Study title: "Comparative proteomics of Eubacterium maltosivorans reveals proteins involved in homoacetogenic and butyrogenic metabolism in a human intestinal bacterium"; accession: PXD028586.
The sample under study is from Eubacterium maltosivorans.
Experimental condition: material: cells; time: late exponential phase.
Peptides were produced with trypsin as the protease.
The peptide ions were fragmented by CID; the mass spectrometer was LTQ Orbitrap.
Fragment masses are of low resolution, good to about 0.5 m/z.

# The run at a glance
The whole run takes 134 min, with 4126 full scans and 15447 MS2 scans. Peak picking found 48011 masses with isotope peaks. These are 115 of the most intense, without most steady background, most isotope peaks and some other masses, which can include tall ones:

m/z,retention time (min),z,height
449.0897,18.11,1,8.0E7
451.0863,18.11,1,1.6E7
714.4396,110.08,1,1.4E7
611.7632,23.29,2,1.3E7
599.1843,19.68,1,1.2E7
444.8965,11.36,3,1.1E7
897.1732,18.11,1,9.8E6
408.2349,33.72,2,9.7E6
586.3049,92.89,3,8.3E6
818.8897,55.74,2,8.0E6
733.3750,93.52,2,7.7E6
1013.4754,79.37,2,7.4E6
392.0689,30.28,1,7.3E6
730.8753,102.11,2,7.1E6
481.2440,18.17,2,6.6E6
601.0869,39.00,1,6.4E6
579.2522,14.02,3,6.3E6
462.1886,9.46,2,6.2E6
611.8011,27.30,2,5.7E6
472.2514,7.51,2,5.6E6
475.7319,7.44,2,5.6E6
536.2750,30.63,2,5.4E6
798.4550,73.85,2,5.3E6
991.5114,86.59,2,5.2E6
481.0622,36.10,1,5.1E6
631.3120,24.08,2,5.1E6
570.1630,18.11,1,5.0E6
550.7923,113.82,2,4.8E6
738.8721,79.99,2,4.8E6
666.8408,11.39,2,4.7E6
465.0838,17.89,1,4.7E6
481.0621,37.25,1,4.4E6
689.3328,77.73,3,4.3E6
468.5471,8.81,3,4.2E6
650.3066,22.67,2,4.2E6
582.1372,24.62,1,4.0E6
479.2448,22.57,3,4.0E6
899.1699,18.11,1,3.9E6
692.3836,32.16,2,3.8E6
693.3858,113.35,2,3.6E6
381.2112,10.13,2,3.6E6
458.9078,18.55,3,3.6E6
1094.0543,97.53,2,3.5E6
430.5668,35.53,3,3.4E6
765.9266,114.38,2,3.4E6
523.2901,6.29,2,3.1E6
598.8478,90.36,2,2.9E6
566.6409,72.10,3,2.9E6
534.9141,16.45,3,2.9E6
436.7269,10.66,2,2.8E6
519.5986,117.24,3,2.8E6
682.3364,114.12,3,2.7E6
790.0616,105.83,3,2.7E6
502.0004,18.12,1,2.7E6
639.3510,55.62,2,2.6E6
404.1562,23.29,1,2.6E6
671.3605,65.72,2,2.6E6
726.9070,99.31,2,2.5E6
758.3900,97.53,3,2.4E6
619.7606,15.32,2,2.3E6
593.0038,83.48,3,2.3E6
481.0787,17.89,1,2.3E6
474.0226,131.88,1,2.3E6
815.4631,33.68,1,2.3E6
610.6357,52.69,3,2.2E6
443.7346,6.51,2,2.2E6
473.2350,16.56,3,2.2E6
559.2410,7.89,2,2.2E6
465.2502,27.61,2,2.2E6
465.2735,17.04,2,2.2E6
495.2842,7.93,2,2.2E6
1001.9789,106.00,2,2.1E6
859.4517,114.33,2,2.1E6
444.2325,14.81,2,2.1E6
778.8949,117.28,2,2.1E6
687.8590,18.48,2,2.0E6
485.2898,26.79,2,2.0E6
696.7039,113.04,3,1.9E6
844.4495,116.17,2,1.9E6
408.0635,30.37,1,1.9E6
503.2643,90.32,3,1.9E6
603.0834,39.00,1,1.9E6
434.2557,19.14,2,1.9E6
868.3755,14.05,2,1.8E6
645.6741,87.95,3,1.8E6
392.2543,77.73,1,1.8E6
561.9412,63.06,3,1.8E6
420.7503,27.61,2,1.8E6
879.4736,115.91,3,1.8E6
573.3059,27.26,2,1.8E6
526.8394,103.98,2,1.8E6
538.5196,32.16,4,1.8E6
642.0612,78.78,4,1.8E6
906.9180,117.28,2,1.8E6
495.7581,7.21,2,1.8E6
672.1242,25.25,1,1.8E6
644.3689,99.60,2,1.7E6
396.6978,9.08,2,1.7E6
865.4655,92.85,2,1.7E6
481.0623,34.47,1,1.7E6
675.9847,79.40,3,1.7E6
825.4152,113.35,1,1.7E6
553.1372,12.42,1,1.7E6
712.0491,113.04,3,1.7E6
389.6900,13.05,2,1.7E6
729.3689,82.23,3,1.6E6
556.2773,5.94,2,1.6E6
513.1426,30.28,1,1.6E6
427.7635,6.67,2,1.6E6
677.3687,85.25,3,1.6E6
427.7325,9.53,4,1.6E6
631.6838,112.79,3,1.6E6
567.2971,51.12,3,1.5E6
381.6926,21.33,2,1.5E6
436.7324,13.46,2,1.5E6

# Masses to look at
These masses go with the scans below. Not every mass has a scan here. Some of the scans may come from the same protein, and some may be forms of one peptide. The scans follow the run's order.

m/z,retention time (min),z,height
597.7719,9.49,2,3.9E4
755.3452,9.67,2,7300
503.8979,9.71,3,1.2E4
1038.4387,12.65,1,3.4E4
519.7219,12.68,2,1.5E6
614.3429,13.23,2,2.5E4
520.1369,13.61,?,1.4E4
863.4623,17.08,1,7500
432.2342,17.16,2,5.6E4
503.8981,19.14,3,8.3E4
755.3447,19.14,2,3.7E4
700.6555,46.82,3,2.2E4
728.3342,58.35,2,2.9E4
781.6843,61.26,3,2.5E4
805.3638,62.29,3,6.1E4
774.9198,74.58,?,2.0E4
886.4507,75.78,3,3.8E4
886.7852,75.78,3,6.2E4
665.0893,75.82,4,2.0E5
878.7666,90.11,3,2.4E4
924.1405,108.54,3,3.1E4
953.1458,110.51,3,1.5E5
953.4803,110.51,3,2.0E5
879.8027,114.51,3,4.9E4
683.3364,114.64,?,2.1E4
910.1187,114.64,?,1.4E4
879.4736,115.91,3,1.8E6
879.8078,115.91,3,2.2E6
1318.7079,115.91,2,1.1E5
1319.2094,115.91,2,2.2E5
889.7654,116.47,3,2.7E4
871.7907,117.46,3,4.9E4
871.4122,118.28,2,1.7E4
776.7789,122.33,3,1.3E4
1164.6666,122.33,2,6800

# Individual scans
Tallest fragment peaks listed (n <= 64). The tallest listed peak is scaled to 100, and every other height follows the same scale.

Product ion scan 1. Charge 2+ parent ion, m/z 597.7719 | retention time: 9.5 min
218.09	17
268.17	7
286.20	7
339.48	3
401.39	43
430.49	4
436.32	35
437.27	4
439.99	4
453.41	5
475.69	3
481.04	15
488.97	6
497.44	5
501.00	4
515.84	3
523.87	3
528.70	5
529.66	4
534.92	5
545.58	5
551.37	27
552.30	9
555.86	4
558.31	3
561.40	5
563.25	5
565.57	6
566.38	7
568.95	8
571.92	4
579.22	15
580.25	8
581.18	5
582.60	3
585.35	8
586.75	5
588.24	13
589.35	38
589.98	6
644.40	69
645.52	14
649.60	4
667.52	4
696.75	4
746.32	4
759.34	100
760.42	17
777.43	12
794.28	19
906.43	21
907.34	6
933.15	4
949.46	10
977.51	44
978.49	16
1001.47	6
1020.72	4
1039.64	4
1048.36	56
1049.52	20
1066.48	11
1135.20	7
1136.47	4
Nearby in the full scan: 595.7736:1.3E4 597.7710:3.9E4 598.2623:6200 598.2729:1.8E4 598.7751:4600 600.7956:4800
Top candidate: REDQDDFAAK
Assignment confidence: 0.99
Protein: Acetyl-CoA acetyltransferase (CPZ25_015195, A0A4V1GMA6)
Annotated peaks:
b6+ 759.34
b5+ 644.40
b9+ 1048.36
b8+ 977.51
b3+ 401.39
y4+ 436.32
y5+ 551.37
b7+ 906.43
b9+ isotope 1049.52
y7+ 794.28
y2+ 218.09
b6+ isotope 760.42
b8+ isotope 978.49
b5+ isotope 645.52
y7-NH3+ 777.43
a8+ 949.46
y5+ isotope 552.30
b2+ 286.20
b2-H2O+ 268.17
b7+ isotope 907.34
y4+ isotope 437.27

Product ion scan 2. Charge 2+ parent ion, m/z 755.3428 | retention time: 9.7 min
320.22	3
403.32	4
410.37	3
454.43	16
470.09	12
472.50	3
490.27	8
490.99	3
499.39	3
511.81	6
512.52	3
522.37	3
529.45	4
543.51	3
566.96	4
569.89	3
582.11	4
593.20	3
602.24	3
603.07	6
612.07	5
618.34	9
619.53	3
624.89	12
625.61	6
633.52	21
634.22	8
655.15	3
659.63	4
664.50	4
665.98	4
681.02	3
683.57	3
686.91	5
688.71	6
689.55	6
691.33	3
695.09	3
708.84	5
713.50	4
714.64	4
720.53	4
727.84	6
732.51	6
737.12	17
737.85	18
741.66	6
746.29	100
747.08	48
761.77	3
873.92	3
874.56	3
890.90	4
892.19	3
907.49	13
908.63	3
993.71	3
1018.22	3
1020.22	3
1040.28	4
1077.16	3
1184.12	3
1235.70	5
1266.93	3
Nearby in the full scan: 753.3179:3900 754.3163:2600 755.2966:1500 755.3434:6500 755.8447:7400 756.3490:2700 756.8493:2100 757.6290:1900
Top candidate: EDQDDFAAKSQQK
Assignment confidence: 0.99
Protein: Acetyl-CoA acetyltransferase (CPZ25_015195, A0A4V1GMA6)
Annotated peaks:
parent-H2O++ 746.29
y11++ 633.52
y8++ 454.43
y8+ 907.49
b4-H2O+ 470.09
y5+ 618.34
y4+ 490.27
b5+ 603.07
b11+ 1235.70
y3+ 403.32
b8+ 892.19
y8+ isotope 908.63
y5+ isotope 619.53

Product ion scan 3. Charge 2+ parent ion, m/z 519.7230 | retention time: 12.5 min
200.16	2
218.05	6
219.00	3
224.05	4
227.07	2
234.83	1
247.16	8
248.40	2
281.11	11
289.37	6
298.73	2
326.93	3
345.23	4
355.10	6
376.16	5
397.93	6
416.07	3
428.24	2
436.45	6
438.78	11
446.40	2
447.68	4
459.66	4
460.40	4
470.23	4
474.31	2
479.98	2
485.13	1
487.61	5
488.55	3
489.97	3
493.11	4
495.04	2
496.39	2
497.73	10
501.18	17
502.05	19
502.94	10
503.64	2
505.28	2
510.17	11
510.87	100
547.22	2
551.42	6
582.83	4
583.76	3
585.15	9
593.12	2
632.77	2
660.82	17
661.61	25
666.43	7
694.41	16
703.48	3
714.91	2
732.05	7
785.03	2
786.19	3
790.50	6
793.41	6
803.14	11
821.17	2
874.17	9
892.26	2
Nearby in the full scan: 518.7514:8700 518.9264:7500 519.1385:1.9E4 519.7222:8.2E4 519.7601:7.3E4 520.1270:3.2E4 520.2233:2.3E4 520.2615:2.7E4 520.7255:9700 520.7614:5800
Top candidate: EDQDDFAAK
Assignment confidence: 0.99
Protein: Acetyl-CoA acetyltransferase (CPZ25_015195, A0A4V1GMA6)
Annotated peaks:
parent-H2O++ 510.87
b5-H2O+ 585.15
y6+ 666.43
b3-H2O+ 355.10
y4+ 436.45
y3+ 289.37
y5+ 551.42
a3+ 345.23
b4-H2O+ 470.23

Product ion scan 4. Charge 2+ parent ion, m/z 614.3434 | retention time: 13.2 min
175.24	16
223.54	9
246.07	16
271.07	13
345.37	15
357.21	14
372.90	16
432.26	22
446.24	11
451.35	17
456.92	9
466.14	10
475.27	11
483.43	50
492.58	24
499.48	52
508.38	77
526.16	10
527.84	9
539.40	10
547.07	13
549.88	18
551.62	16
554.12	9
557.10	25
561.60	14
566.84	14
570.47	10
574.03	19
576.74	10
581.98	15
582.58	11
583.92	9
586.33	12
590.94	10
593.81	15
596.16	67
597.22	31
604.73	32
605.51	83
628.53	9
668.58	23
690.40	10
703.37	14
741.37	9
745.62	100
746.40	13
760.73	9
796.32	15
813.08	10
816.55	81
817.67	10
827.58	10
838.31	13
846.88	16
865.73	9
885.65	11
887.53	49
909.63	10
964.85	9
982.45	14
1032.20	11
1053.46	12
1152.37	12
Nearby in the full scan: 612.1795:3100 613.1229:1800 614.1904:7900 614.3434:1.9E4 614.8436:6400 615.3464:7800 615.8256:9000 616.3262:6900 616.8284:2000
Top candidate: VLQAAQGQSVAR
Assignment confidence: 0.99
Protein: Acetyl-CoA acetyltransferase (CPZ25_015195, A0A4V1GMA6)
Annotated peaks:
y7+ 745.62
parent-H2O++ 605.51
y8+ 816.55
y10++ 508.38
y10-H2O++ 499.48
b5+ 483.43
y9+ 887.53
b7+ 668.58
y4+ 432.26
y2+ 246.07
y1+ 175.24
y3+ 345.37
b10+ 982.45
y8+ isotope 817.67

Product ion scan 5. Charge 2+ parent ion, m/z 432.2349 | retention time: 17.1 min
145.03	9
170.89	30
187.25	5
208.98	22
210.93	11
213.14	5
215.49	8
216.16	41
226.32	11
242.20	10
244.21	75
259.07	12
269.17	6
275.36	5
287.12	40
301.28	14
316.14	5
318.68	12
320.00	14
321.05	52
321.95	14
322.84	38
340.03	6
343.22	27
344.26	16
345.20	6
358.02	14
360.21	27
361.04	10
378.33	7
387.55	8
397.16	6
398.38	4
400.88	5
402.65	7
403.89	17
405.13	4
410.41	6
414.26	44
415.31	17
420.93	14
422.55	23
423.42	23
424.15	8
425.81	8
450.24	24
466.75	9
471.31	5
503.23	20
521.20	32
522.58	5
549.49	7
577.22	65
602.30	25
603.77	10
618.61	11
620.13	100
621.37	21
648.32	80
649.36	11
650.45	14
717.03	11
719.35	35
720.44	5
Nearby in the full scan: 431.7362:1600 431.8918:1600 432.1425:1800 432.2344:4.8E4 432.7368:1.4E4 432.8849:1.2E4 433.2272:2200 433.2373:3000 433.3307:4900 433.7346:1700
Top candidate: SGAAYAVPK
Assignment confidence: 0.99
Protein: Acetyl-CoA acetyltransferase (CPZ25_015195, A0A4V1GMA6)
Annotated peaks:
y6+ 648.32
y2+ 244.21
y5+ 577.22
y4+ 414.26
b3+ 216.16
b4+ 287.12
y7+ 719.35
b6+ 521.20
y3+ 343.22
y7++ 360.21
b7-H2O+ 602.30
b5+ 450.24
parent-H2O++ 423.42
b6-H2O+ 503.23
y4+ isotope 415.31
y6+ isotope 649.36
b2+ 145.03
b4-H2O+ 269.17
y4-NH3+ 397.16
y7+ isotope 720.44

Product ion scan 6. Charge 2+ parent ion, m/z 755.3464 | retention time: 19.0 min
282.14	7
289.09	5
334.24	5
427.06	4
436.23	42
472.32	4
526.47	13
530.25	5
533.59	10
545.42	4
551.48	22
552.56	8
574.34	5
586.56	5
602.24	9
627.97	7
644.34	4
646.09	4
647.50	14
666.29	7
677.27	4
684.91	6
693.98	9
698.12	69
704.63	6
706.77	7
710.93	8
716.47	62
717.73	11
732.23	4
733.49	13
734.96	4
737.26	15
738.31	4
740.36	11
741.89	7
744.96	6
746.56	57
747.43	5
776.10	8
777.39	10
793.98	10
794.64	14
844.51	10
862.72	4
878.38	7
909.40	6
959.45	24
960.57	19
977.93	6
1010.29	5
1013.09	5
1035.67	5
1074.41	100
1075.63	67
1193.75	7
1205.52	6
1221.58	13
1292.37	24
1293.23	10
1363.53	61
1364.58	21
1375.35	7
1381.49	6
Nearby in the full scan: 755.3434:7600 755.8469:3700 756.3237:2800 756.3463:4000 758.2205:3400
Compared with scan 1, the neutral mass is about 315.15 Da heavier. The peaks in common include that scan's y4+, y5+ and y7+. Moved by the same mass: that scan's b3+ to 716.47 (b6+ here), b5+ to 959.45 (b8+ here), b6+ to 1074.41 (b9+ here), b7+ to 1221.58 (b10+ here), b8+ to 1292.37 (b11+ here).
Top candidate: DVTREDQDDFAAK
Assignment confidence: 0.99
Protein: Acetyl-CoA acetyltransferase (CPZ25_015195, A0A4V1GMA6)
Annotated peaks:
b9+ 1074.41
y12++ 698.12
b6+ 716.47
b12+ 1363.53
parent-H2O++ 746.56
y4+ 436.23
b8+ 959.45
b11+ 1292.37
y5+ 551.48
b12+ isotope 1364.58
b8+ isotope 960.57
y7+ 794.64
b10+ 1221.58
y7-NH3+ 777.39
b7+ 844.51
b11+ isotope 1293.23
y5+ isotope 552.56
y6+ 666.29
y8+ 909.40
y3+ 289.09
b4+ 472.32

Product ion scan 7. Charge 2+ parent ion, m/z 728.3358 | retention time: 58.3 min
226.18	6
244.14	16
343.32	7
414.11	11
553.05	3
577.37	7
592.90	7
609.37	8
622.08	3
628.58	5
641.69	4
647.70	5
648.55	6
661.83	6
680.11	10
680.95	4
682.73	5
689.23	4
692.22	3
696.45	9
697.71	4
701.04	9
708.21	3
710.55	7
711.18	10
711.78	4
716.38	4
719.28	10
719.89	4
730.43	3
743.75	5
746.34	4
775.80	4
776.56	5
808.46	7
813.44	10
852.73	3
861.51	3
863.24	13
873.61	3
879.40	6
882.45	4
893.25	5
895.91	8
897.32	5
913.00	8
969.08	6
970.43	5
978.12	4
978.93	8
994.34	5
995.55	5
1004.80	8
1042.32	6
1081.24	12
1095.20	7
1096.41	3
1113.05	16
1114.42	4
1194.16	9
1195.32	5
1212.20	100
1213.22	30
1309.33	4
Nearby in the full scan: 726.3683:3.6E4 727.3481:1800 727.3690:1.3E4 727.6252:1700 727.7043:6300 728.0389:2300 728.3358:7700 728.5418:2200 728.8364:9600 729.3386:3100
Against scan 5, this peptide measures about 592.20 Da heavier. Shared peaks include that scan's y2+, y4+ and y5+. Moved by the same mass: that scan's b5+ to 1042.32 (b11+ here), b6+ to 1113.05 (b12+ here).
Top candidate: GGMESMSGAAYAVPK
Assignment confidence: 0.99
Protein: Acetyl-CoA acetyltransferase (CPZ25_015195, A0A4V1GMA6)
Annotated peaks:
b13+ 1212.20
b13+ isotope 1213.22
y2+ 244.14
b12+ 1113.05
y9+ 863.24
y11+ 1081.24
y4+ 414.11
b7+ 680.11
b13-H2O+ 1194.16
y5+ 577.37
b6+ 592.90
b12-H2O+ 1095.20
b11+ 1042.32
y10+ 994.34
b13-H2O+ isotope 1195.32
b7+ isotope 680.95
b14+ 1309.33

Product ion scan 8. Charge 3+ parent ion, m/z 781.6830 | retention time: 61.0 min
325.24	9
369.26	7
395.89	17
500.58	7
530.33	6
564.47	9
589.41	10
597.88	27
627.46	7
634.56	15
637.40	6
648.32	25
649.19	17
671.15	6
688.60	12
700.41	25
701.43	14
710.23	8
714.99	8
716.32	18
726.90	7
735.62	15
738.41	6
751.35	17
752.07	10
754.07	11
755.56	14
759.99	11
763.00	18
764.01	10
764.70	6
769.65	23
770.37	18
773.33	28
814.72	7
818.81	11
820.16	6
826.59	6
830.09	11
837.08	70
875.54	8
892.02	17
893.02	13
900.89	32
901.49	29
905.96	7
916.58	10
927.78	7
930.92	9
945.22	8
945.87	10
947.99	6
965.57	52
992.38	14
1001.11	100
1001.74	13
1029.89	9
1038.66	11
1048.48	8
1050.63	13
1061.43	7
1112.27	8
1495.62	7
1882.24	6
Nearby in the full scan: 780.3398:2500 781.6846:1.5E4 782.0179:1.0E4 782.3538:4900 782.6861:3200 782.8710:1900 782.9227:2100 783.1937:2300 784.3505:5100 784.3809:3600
Top candidate: ENVAEQYDVTREDQDDFAAK
Assignment confidence: 0.90
Protein: Acetyl-CoA acetyltransferase (CPZ25_015195, A0A4V1GMA6)
Annotated peaks:
y17++ 1001.11
y14++ 837.08
y16++ 965.57
y15++ 900.89
y10++ 597.88
y11++ or y6-H2O+ 648.32
y15-H2O++ 892.02
y13++ 755.56
y18++ 1050.63
y9+ 1038.66
b16-NH3++ or b16-H2O++ 945.87
b3-H2O+ 325.24
b9+ 1048.48
b6+ 671.15

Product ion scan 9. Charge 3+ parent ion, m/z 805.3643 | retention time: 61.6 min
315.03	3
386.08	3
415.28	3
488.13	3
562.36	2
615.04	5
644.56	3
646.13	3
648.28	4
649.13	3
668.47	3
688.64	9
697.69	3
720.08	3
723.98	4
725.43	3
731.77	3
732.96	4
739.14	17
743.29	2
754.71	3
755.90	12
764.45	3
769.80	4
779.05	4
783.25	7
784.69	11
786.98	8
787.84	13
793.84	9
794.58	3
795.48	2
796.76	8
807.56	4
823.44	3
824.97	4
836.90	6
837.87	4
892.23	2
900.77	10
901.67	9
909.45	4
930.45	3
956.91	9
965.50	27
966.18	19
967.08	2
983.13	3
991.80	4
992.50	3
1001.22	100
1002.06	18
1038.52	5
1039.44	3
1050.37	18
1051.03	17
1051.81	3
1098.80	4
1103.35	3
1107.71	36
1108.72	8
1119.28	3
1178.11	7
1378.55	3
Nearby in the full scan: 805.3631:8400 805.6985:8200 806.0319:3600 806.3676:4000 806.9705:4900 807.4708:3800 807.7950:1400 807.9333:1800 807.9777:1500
Compared with scan 8, this peptide measures about 71.04 Da heavier. Recurring here: that scan's y9+, y14++, y15++, y16++, y17++ and y18++.
Top candidate: AENVAEQYDVTREDQDDFAAK
Assignment confidence: 0.99
Protein: Acetyl-CoA acetyltransferase (CPZ25_015195, A0A4V1GMA6)
Annotated peaks:
y17++ 1001.22
y19++ 1107.71
y16++ 965.50
y18++ 1050.37
y19+++ 739.14
y15++ 900.77
b12++ or y12-H2O++ 688.64
y16-NH3++ or y16-H2O++ 956.91
y14++ 836.90
y9+ 1038.52
y8+ 909.45
b3+ 315.03
y9+ isotope 1039.44

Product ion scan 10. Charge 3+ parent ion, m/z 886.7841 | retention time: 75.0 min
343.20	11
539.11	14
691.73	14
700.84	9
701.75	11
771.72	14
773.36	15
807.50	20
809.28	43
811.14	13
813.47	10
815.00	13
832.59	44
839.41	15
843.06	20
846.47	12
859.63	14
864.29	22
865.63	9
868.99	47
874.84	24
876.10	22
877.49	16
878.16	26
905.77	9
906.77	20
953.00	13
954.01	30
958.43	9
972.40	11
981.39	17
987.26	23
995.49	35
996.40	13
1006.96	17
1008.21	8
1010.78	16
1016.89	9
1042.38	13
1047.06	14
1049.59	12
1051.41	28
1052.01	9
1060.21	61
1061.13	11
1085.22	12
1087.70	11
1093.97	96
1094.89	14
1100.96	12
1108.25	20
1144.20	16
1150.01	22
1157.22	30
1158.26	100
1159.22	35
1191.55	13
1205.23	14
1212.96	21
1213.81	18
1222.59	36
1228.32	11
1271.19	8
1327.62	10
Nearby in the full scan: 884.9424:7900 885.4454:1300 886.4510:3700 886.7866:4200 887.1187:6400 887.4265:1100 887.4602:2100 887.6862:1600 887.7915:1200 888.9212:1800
Top candidate: SQQKC[+71.0371]EAAQAAGRFDDEIVPVPVK with an M+1 precursor
Assignment confidence: 0.70
Close rivals: SQQKC[+71.0371]EAAQ[+0.9840]AAGRFDDEIVPVPVK (prob. 0.25)
Protein: Acetyl-CoA acetyltransferase (CPZ25_015195, A0A4V1GMA6)
Annotated peaks, assuming the first:
b21++ 1158.26
y20++ 1093.97
b19++ 1060.21
y9+ 995.49
b17++ 954.01
y17++ 906.77
y19++ 1006.96
b18++ 1010.78
y14++ 771.72
y9+ isotope 996.40
y22+++ 815.00
b7+ 846.47
y3+ 343.20
b13++ 700.84

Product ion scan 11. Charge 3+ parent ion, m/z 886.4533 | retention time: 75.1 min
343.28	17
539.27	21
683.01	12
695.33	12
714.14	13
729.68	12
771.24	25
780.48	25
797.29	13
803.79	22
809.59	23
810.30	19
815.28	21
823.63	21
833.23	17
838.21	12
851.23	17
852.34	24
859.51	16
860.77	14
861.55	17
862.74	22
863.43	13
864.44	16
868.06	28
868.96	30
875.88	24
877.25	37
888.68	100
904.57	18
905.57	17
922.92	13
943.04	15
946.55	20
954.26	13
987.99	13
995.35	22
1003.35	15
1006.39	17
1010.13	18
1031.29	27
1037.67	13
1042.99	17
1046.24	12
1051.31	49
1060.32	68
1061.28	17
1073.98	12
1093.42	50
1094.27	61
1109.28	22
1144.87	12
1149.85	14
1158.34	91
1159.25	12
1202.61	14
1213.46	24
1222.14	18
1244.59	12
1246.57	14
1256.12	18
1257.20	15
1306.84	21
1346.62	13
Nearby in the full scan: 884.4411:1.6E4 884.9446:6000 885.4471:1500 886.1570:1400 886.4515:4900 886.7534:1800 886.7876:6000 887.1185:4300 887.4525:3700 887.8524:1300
Top candidate: SQQKC[+71.0371]EAAQAAGRFDDEIVPVPVK
Assignment confidence: 0.90
Protein: Acetyl-CoA acetyltransferase (CPZ25_015195, A0A4V1GMA6)
Annotated peaks:
b21++ 1158.34
b19++ 1060.32
y20++ 1093.42
y5+ 539.27
b23++ 1256.12
y3+ 343.28
y19++ 1006.39
b17++ 954.26
y20+++ 729.68
b12+ 1244.59

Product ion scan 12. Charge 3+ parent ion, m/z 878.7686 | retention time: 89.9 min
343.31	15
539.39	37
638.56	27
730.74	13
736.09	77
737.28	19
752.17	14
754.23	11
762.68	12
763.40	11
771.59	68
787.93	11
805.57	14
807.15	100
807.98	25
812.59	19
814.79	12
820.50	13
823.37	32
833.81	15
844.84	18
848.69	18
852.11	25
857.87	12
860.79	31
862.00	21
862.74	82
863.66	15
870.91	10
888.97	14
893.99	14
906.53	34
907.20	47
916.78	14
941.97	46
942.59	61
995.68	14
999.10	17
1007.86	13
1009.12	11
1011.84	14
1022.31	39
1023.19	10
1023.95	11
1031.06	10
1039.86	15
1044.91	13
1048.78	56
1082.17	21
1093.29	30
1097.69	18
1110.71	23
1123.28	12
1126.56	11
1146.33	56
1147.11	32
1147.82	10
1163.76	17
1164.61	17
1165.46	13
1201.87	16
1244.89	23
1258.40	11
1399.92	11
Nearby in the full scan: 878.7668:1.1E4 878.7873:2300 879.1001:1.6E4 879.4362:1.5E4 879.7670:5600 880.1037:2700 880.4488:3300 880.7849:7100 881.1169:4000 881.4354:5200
Relative to scan 11, this peptide measures about 23.05 Da lighter. Shared peaks include scan 11's y3+ and y5+. Moved by the same mass, divided by the ion's charge: scan 11's b19++ to 1048.78, b23++ to 1244.89, y20++ to 1082.17.
Top candidate: SQQKC[+47.9847]EAAQAAGRFDDEIVPVPVK
Assignment confidence: 0.85
Protein: Acetyl-CoA acetyltransferase (CPZ25_015195, A0A4V1GMA6)
Annotated peaks:
y15++ 807.15
y13++ 736.09
y14++ 771.59
y21++ 1146.33
b19++ 1048.78
y18++ 941.97
b9+ 1022.31
y5+ 539.39
y17++ 906.53
b7+ 823.37
b10+ 1093.29
y6+ 638.56
y10+ 1110.71
b23++ 1244.89
y20++ 1082.17
b11+ 1164.61
b18++ 999.10
y3+ 343.31
y9+ 995.68
b6+ 752.17
b11+ isotope 1165.46
b15++ 820.50
y16++ 870.91
b9+ isotope 1023.19

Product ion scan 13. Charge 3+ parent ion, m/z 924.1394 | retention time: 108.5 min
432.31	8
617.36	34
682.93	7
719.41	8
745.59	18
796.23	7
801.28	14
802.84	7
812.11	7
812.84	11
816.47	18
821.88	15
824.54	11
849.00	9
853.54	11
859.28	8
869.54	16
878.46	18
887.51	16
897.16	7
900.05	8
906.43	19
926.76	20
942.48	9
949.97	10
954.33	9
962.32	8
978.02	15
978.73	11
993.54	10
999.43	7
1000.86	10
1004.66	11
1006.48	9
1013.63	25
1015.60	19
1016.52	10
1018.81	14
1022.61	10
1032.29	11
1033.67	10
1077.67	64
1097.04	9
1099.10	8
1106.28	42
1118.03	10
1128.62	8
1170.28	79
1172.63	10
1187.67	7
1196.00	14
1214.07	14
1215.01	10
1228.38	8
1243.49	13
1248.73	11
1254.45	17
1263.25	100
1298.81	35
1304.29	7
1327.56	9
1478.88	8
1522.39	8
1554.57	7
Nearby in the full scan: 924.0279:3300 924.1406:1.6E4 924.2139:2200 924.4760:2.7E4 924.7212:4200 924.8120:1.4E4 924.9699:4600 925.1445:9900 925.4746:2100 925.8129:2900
Relative to scan 4, this peptide measures about 1542.72 Da heavier. Recurring here: that scan's y4+, y8+ and y9+.
Top candidate: AGVKPEDVDEVLMGCVLQAAQGQSVAR
Assignment confidence: 0.90
Protein: Acetyl-CoA acetyltransferase (CPZ25_015195, A0A4V1GMA6)
Annotated peaks:
b25++ 1263.25
b23++ 1170.28
b21++ 1077.67
b22++ 1106.28
b26++ 1298.81
y6+ 617.36
b20++ 1013.63
y10+ 1015.60
b17++ 878.46
y8+ 816.47
y9-H2O+ or b17-H2O++ 869.54
y9+ 887.51
b19++ 978.02
b16++ 821.88
b24++ 1214.07
b20-H2O++ 1004.66
y10+ isotope 1016.52
b10-H2O+ 1022.61
b18++ 942.48
b22-H2O++ 1097.04
y11+ 1128.62
y4+ 432.31

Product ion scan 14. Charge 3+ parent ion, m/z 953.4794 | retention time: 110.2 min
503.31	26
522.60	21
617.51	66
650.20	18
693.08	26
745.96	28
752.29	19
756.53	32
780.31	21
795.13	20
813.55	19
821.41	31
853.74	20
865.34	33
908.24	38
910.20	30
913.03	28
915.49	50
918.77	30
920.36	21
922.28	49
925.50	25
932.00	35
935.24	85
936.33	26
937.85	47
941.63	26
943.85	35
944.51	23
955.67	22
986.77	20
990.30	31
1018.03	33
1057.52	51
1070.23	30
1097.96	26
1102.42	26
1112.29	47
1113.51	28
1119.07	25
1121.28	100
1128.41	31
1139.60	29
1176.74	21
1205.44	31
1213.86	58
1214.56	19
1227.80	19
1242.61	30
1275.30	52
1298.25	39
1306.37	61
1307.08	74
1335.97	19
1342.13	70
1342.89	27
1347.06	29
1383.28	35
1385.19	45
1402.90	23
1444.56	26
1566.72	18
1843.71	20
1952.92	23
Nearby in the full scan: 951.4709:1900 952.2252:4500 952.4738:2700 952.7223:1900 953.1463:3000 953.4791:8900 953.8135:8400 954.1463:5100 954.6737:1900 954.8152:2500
Top candidate: AGVKPEDVDEVLM[+15.9949]GC[+71.0371]VLQAAQGQSVAR with an M+1 precursor
Assignment confidence: 0.30
Close rivals: AGVKPEDVDEVLM[+15.9949]GC[+71.0371]VLQ[+0.9840]AAQGQSVAR (prob. 0.10)
Protein: Acetyl-CoA acetyltransferase (CPZ25_015195, A0A4V1GMA6), if the peptide is right
Annotated peaks, assuming the first:
b21++ 1121.28
b25++ 1307.08
b26++ 1342.13
y6+ 617.51
b23++ 1213.86
b17++ 922.28
b21-H2O++ 1112.29
b16++ 865.34
y11+ 1128.41
y23-H2O++ 1242.61
b11+ 1139.60
b17-H2O++ 913.03
b18-H2O+ 1952.92
y12+ 1227.80

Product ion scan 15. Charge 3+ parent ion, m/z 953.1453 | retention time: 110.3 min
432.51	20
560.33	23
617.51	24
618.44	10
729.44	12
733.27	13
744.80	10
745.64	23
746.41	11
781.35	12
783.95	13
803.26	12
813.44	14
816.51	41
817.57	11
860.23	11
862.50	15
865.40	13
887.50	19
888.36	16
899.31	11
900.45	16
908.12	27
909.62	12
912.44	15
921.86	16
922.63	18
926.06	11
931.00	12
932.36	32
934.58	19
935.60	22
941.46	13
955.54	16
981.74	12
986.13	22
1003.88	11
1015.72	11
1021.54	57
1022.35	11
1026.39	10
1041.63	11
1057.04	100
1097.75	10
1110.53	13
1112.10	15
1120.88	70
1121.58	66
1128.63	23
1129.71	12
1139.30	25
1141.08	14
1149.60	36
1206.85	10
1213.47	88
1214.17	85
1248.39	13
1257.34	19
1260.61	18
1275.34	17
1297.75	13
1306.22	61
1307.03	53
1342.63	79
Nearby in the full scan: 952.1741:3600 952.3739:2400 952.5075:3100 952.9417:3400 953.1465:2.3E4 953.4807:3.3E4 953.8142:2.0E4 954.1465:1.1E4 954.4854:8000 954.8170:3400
Against scan 13, the neutral mass is about 87.02 Da heavier. The peaks in common include scan 13's y6+, y8+, y9+, y10+ and y11+. Shifted by that mass, divided by the ion's charge: scan 13's b16++ to 865.40, b17++ to 921.86, b18++ to 986.13, b19++ to 1021.54, b20++ to 1057.04.
Top candidate: AGVKPEDVDEVLM[+15.9949]GC[+71.0371]VLQAAQGQSVAR
Assignment confidence: 0.99
Protein: Acetyl-CoA acetyltransferase (CPZ25_015195, A0A4V1GMA6)
Annotated peaks:
b20++ 1057.04
b23++ 1213.47
b26++ 1342.63
b21++ 1120.88
b19++ 1021.54
y8+ 816.51
b22++ 1149.60
y6+ 617.51
y11+ 1128.63
y7+ 745.64
y5+ 560.33
b18++ 986.13
y9+ 887.50
b24++ 1257.34
b17++ 921.86
b16++ 865.40
y17++ 909.62
y11+ isotope 1129.71
y16++ 860.23
y8+ isotope 817.57
y10+ 1015.72
y6+ isotope 618.44

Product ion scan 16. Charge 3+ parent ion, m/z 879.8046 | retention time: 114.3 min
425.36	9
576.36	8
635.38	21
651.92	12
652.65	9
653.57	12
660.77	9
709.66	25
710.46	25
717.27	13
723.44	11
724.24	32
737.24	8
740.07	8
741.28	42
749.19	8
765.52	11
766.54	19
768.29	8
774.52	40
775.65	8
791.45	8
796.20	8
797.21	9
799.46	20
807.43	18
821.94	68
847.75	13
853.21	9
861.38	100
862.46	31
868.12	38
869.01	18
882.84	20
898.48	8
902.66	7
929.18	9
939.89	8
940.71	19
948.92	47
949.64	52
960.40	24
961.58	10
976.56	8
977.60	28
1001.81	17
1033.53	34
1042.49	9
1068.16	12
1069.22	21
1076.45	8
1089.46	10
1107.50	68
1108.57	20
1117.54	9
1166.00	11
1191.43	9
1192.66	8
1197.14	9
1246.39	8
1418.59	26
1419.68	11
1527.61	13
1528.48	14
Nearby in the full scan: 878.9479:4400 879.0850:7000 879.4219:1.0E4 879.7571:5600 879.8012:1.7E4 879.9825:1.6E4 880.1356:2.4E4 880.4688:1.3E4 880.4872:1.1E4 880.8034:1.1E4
Top candidate: QSAVNAGIPVEVPALTLN[+0.9840]NLC[+71.0371]GSGLK
Assignment confidence: 0.80
Close rivals: QSAVNAGIPVEVPALTLNN[+0.9840]LC[+71.0371]GSGLK (prob. 0.10)
Protein: Acetyl-CoA acetyltransferase (CPZ25_015195, A0A4V1GMA6)
Annotated peaks, assuming the first:
b17-H2O++ 821.94
y18++ 948.92
b8+ 741.28
b16++ 774.52
b15++ 724.24
y9+ 977.60
y9-NH3+ 960.40
y6+ 635.38
b8-H2O+ 723.44
b16-H2O++ 765.52
b21++ 1089.46
y9-NH3+ isotope 961.58
y11+ 1191.43
b22++ or y22-H2O++ 1117.54
b25++ or y25-H2O++ 1246.39
y14++ 737.24
y18-H2O++ 939.89

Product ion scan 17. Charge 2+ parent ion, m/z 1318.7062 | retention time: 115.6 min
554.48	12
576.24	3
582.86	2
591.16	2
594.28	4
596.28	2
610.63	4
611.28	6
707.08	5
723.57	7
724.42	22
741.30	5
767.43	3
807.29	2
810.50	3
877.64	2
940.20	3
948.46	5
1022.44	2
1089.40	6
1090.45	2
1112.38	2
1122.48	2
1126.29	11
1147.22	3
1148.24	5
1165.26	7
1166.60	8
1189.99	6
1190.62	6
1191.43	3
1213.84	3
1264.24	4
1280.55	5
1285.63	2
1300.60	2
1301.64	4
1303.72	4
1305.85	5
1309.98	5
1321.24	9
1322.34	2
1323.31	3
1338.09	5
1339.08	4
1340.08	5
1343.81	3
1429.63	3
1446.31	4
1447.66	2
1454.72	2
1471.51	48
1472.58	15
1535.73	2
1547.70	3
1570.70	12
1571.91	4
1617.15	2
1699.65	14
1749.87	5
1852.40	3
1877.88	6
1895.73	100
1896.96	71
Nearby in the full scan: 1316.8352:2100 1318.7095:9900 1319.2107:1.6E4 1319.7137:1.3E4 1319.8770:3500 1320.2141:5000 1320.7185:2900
Top candidate: QSAVNAGIPVEVPALTLNNLC[+71.0371]GSGLK
Assignment confidence: 0.90
Protein: Acetyl-CoA acetyltransferase (CPZ25_015195, A0A4V1GMA6)
Annotated peaks:
y18+ 1895.73
y14+ 1471.51
b8-NH3+ 724.42
y14+ isotope 1472.58
y16+ 1699.65
y15+ 1570.70
y22++ 1126.29
b12+ 1165.26
y18-H2O+ 1877.88
y10+ 1089.40
b7-NH3+ 611.28
y11+ 1190.62
y18++ 948.46
b8+ 741.30
b16+ 1547.70
y11+ isotope 1191.43
b15-NH3+ 1429.63
y12-H2O+ 1285.63
y10+ isotope 1090.45
y14-NH3+ 1454.72

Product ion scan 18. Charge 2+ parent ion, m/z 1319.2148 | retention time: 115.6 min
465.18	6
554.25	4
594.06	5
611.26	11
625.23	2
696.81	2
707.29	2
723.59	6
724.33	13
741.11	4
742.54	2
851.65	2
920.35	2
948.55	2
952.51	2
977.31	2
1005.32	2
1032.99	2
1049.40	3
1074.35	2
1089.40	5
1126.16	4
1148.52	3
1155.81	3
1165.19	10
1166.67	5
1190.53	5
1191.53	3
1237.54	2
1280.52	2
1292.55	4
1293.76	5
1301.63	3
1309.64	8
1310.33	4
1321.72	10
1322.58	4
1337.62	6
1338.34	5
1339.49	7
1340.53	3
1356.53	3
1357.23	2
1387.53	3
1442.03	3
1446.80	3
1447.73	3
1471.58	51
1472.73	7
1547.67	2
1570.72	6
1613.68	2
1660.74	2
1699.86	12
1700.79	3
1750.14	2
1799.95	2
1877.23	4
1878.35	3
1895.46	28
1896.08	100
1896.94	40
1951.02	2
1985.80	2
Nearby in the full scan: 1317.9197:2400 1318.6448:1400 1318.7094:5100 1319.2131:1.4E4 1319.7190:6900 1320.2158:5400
Top candidate: QSAVNAGIPVEVPALTLNNLC[+71.0371]GSGLK with an M+1 precursor
Assignment confidence: 0.90
Protein: Acetyl-CoA acetyltransferase (CPZ25_015195, A0A4V1GMA6)
Annotated peaks:
y18+ 1896.08
y14+ 1471.58
y18+ isotope 1896.94
b8-NH3+ 724.33
y16+ 1699.86
b7-NH3+ 611.26
b12+ 1165.19
parent-H2O++ 1309.64
y14+ isotope 1472.73
y15+ 1570.72
y11+ 1190.53
y10+ 1089.40
b8+ 741.11
b6-NH3+ 554.25
y22++ 1126.16
y11+ isotope 1191.53
b15+ isotope 1447.73
b11-NH3+ 1049.40
y13-H2O+ 1356.53
b15+ 1446.80
y16+ isotope 1700.79
b12-NH3+ 1148.52
b16+ 1547.67
b17+ 1660.74
y18++ 948.55
b10-NH3+ 920.35

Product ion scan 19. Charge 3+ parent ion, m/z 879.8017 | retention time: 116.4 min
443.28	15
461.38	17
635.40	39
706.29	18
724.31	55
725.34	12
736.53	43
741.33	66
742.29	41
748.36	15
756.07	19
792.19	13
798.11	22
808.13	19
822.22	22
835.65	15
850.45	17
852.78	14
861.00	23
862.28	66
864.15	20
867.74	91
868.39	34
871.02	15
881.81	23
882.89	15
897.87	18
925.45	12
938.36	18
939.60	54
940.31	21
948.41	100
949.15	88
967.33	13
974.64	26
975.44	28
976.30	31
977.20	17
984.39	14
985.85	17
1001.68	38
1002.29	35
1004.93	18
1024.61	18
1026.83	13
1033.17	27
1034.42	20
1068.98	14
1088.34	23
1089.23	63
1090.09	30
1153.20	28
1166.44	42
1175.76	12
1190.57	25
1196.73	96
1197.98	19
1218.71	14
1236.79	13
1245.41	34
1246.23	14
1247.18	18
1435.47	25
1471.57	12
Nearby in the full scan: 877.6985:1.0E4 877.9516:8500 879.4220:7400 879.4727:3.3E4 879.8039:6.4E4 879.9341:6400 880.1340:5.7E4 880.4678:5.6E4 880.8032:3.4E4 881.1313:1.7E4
Compared with scan 17, the neutral mass is about 0.99 Da heavier. Recurring here: scan 17's y11+, y14+ and y18++.
Top candidate: Q[+0.9840]SAVNAGIPVEVPALTLNNLC[+71.0371]GSGLK
Assignment confidence: 0.65
Close rivals: QSAVN[+0.9840]AGIPVEVPALTLNNLC[+71.0371]GSGLK (prob. 0.30)
Protein: Acetyl-CoA acetyltransferase (CPZ25_015195, A0A4V1GMA6)
Annotated peaks, assuming the first:
y18++ 948.41
y8+ 862.28
b21++ or y10+ 1089.23
b15++ 724.31
y14++ 736.53
b12+ 1166.44
y6+ 635.40
b20++ 1001.68
y9+ 976.30
y11+ 1190.57
b9-NH3+ or b17-H2O++ 822.22
y19++ 1004.93
y20-H2O++ 1024.61
b10+ 938.36
y16++ 850.45
y9+ isotope 977.20
y7+ 748.36
y21++ 1068.98
y23++ 1175.76
y14+ 1471.57

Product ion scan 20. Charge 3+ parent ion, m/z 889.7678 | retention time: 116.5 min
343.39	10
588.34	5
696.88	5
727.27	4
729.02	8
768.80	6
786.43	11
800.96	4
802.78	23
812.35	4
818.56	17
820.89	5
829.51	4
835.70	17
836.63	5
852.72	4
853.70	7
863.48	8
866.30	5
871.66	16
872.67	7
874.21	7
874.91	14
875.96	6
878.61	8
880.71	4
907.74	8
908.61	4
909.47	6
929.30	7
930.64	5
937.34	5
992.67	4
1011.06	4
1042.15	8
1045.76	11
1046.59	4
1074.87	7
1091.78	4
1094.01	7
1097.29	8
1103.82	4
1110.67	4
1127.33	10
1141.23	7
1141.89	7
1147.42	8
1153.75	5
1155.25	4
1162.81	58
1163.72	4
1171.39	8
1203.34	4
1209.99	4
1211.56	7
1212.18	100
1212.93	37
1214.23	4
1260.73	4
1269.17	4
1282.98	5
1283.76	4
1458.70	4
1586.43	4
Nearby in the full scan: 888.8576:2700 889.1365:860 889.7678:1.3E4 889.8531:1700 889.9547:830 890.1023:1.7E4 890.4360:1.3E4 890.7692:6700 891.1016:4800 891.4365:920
Top candidate: no confident match

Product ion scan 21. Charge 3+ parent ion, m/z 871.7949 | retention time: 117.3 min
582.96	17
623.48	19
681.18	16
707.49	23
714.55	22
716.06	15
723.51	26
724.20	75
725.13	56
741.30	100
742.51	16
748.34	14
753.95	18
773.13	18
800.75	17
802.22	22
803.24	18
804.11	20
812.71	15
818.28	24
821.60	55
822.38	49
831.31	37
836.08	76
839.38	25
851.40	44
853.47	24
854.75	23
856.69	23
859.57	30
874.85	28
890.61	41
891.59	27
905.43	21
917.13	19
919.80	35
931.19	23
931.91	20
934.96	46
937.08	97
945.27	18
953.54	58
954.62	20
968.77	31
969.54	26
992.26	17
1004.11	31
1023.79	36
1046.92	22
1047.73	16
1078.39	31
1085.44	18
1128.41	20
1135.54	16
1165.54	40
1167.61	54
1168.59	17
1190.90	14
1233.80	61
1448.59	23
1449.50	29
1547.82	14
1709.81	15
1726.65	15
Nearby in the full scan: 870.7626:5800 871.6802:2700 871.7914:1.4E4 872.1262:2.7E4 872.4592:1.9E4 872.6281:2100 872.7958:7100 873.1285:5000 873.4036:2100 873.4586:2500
Top candidate: QSAVNAGIPVEVPALTLNNLC[+47.9847]GSGLK
Assignment confidence: 0.35
Protein: Acetyl-CoA acetyltransferase (CPZ25_015195, A0A4V1GMA6), if the peptide is right
Annotated peaks:
b8+ 741.30
y18++ 937.08
b15++ or b8-NH3+ 724.20
y9+ 953.54
y11+ 1167.61
b12+ 1165.54
b17++ 831.31
y8+ 839.38
y14+ 1448.59
y9+ isotope 954.62
b19++ 945.27
y11+ isotope 1168.59
y15+ or b16+ 1547.82

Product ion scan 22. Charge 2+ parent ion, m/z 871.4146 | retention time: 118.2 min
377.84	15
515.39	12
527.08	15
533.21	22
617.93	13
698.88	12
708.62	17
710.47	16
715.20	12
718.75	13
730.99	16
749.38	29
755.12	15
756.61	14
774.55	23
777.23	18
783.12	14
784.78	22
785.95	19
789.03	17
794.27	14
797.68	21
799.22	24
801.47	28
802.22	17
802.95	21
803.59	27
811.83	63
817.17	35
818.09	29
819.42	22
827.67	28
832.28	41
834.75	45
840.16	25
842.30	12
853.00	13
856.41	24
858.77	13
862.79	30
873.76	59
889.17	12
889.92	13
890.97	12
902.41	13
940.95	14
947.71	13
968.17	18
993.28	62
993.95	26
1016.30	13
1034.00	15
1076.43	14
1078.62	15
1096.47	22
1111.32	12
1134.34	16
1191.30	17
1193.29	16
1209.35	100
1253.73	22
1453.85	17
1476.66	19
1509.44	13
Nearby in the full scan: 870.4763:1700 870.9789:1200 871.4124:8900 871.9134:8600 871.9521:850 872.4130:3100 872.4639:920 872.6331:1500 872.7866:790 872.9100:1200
Top candidate: MGDGQFIDTMIKDGLT
Assignment confidence: 0.70
Protein: Acetyl-CoA acetyltransferase (CPZ25_015195, A0A4V1GMA6), if the peptide is right
Annotated peaks:
b11+ 1209.35
b15++ 811.83
y9+ 993.28
parent-H2O++ 862.79
b7+ 749.38
y11+ 1253.73
y5+ 533.21
b10+ 1096.47
y7+ or y14++ 777.23
y5-H2O+ 515.39

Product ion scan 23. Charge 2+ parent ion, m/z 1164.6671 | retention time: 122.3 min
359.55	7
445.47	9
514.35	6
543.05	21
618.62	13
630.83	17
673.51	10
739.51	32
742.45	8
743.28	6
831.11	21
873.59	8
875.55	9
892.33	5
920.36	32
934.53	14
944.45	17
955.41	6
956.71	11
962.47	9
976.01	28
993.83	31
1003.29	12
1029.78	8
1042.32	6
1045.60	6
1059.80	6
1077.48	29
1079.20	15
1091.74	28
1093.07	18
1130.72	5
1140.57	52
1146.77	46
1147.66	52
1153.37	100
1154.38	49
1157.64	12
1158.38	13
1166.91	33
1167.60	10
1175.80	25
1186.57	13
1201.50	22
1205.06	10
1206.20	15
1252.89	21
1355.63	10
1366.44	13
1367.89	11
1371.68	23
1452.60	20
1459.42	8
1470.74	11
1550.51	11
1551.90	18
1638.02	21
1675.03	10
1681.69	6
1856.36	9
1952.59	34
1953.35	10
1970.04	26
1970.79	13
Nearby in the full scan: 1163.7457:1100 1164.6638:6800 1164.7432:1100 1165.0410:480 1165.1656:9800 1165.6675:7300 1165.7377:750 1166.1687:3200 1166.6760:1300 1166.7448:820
Top candidate: TAIGSFGGSLANVPVVDLGTIVIK
Assignment confidence: 0.90
Protein: Acetyl-CoA acetyltransferase (CPZ25_015195, A0A4V1GMA6)
Annotated peaks:
y20++ 993.83
b21+ 1970.04
b13+ 1175.80
b15+ 1371.68
y12+ 1252.89
y16+ 1638.02
b11-H2O+ 944.45
a11+ 934.53
b13-H2O+ 1157.64
b16+ 1470.74
b8-H2O+ 673.51
b11+ 962.47
b10-H2O+ 873.59
y3+ 359.55
b18-NH3+ 1681.69

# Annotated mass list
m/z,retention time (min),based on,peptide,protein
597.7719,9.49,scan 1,REDQDDFAAK,Acetyl-CoA acetyltransferase (A0A4V1GMA6)
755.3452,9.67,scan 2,EDQDDFAAKSQQK,Acetyl-CoA acetyltransferase (A0A4V1GMA6)
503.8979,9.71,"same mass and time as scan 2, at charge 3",EDQDDFAAKSQQK,Acetyl-CoA acetyltransferase (A0A4V1GMA6)
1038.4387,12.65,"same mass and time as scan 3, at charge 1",EDQDDFAAK,Acetyl-CoA acetyltransferase (A0A4V1GMA6)
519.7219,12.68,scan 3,EDQDDFAAK,Acetyl-CoA acetyltransferase (A0A4V1GMA6)
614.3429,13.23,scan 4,VLQAAQGQSVAR,Acetyl-CoA acetyltransferase (A0A4V1GMA6)
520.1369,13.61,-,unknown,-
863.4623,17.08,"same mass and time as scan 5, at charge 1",SGAAYAVPK,Acetyl-CoA acetyltransferase (A0A4V1GMA6)
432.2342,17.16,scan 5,SGAAYAVPK,Acetyl-CoA acetyltransferase (A0A4V1GMA6)
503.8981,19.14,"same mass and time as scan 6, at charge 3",DVTREDQDDFAAK,Acetyl-CoA acetyltransferase (A0A4V1GMA6)
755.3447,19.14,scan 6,DVTREDQDDFAAK,Acetyl-CoA acetyltransferase (A0A4V1GMA6)
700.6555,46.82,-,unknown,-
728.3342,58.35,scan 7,GGMESMSGAAYAVPK,Acetyl-CoA acetyltransferase (A0A4V1GMA6)
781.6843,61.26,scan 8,ENVAEQYDVTREDQDDFAAK,Acetyl-CoA acetyltransferase (A0A4V1GMA6)
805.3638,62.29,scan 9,AENVAEQYDVTREDQDDFAAK,Acetyl-CoA acetyltransferase (A0A4V1GMA6)
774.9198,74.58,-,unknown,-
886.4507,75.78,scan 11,SQQKC[+71.0371]EAAQAAGRFDDEIVPVPVK,Acetyl-CoA acetyltransferase (A0A4V1GMA6)
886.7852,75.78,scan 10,SQQKC[+71.0371]EAAQAAGRFDDEIVPVPVK with an M+1 precursor (uncertain),Acetyl-CoA acetyltransferase (A0A4V1GMA6)
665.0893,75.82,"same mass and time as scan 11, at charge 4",SQQKC[+71.0371]EAAQAAGRFDDEIVPVPVK,Acetyl-CoA acetyltransferase (A0A4V1GMA6)
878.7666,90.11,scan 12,SQQKC[+47.9847]EAAQAAGRFDDEIVPVPVK,Acetyl-CoA acetyltransferase (A0A4V1GMA6)
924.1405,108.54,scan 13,AGVKPEDVDEVLMGCVLQAAQGQSVAR,Acetyl-CoA acetyltransferase (A0A4V1GMA6)
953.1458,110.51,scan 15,AGVKPEDVDEVLM[+15.9949]GC[+71.0371]VLQAAQGQSVAR,Acetyl-CoA acetyltransferase (A0A4V1GMA6)
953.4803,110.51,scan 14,AGVKPEDVDEVLM[+15.9949]GC[+71.0371]VLQAAQGQSVAR with an M+1 precursor (only a guess),"Acetyl-CoA acetyltransferase (A0A4V1GMA6), if the peptide is right"
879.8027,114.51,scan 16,QSAVNAGIPVEVPALTLN[+0.9840]NLC[+71.0371]GSGLK (site uncertain),Acetyl-CoA acetyltransferase (A0A4V1GMA6)
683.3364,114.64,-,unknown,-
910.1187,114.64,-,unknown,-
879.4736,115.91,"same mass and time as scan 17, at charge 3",QSAVNAGIPVEVPALTLNNLC[+71.0371]GSGLK,Acetyl-CoA acetyltransferase (A0A4V1GMA6)
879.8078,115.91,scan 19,Q[+0.9840]SAVNAGIPVEVPALTLNNLC[+71.0371]GSGLK (site uncertain),Acetyl-CoA acetyltransferase (A0A4V1GMA6)
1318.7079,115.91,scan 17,QSAVNAGIPVEVPALTLNNLC[+71.0371]GSGLK,Acetyl-CoA acetyltransferase (A0A4V1GMA6)
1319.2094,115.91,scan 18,QSAVNAGIPVEVPALTLNNLC[+71.0371]GSGLK with an M+1 precursor,Acetyl-CoA acetyltransferase (A0A4V1GMA6)
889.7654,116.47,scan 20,unknown,-
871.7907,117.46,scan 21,QSAVNAGIPVEVPALTLNNLC[+47.9847]GSGLK (only a guess),"Acetyl-CoA acetyltransferase (A0A4V1GMA6), if the peptide is right"
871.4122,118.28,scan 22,MGDGQFIDTMIKDGLT (uncertain),"Acetyl-CoA acetyltransferase (A0A4V1GMA6), if the peptide is right"
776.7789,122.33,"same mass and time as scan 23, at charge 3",TAIGSFGGSLANVPVVDLGTIVIK,Acetyl-CoA acetyltransferase (A0A4V1GMA6)
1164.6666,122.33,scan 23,TAIGSFGGSLANVPVVDLGTIVIK,Acetyl-CoA acetyltransferase (A0A4V1GMA6)

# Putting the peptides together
- Scans 1, 2, 3, 4, 5, 6, 7, 8, 9, 10, 11, 12, 13, 15, 16, 17, 18, 19 and 23: 13 peptides of Acetyl-CoA acetyltransferase (CPZ25_015195, A0A4V1GMA6). These scans cover residues 13-36, 42-94, 114-128 and 162-206 of its 393 residues. Scans 14, 21 and 22 may belong here too.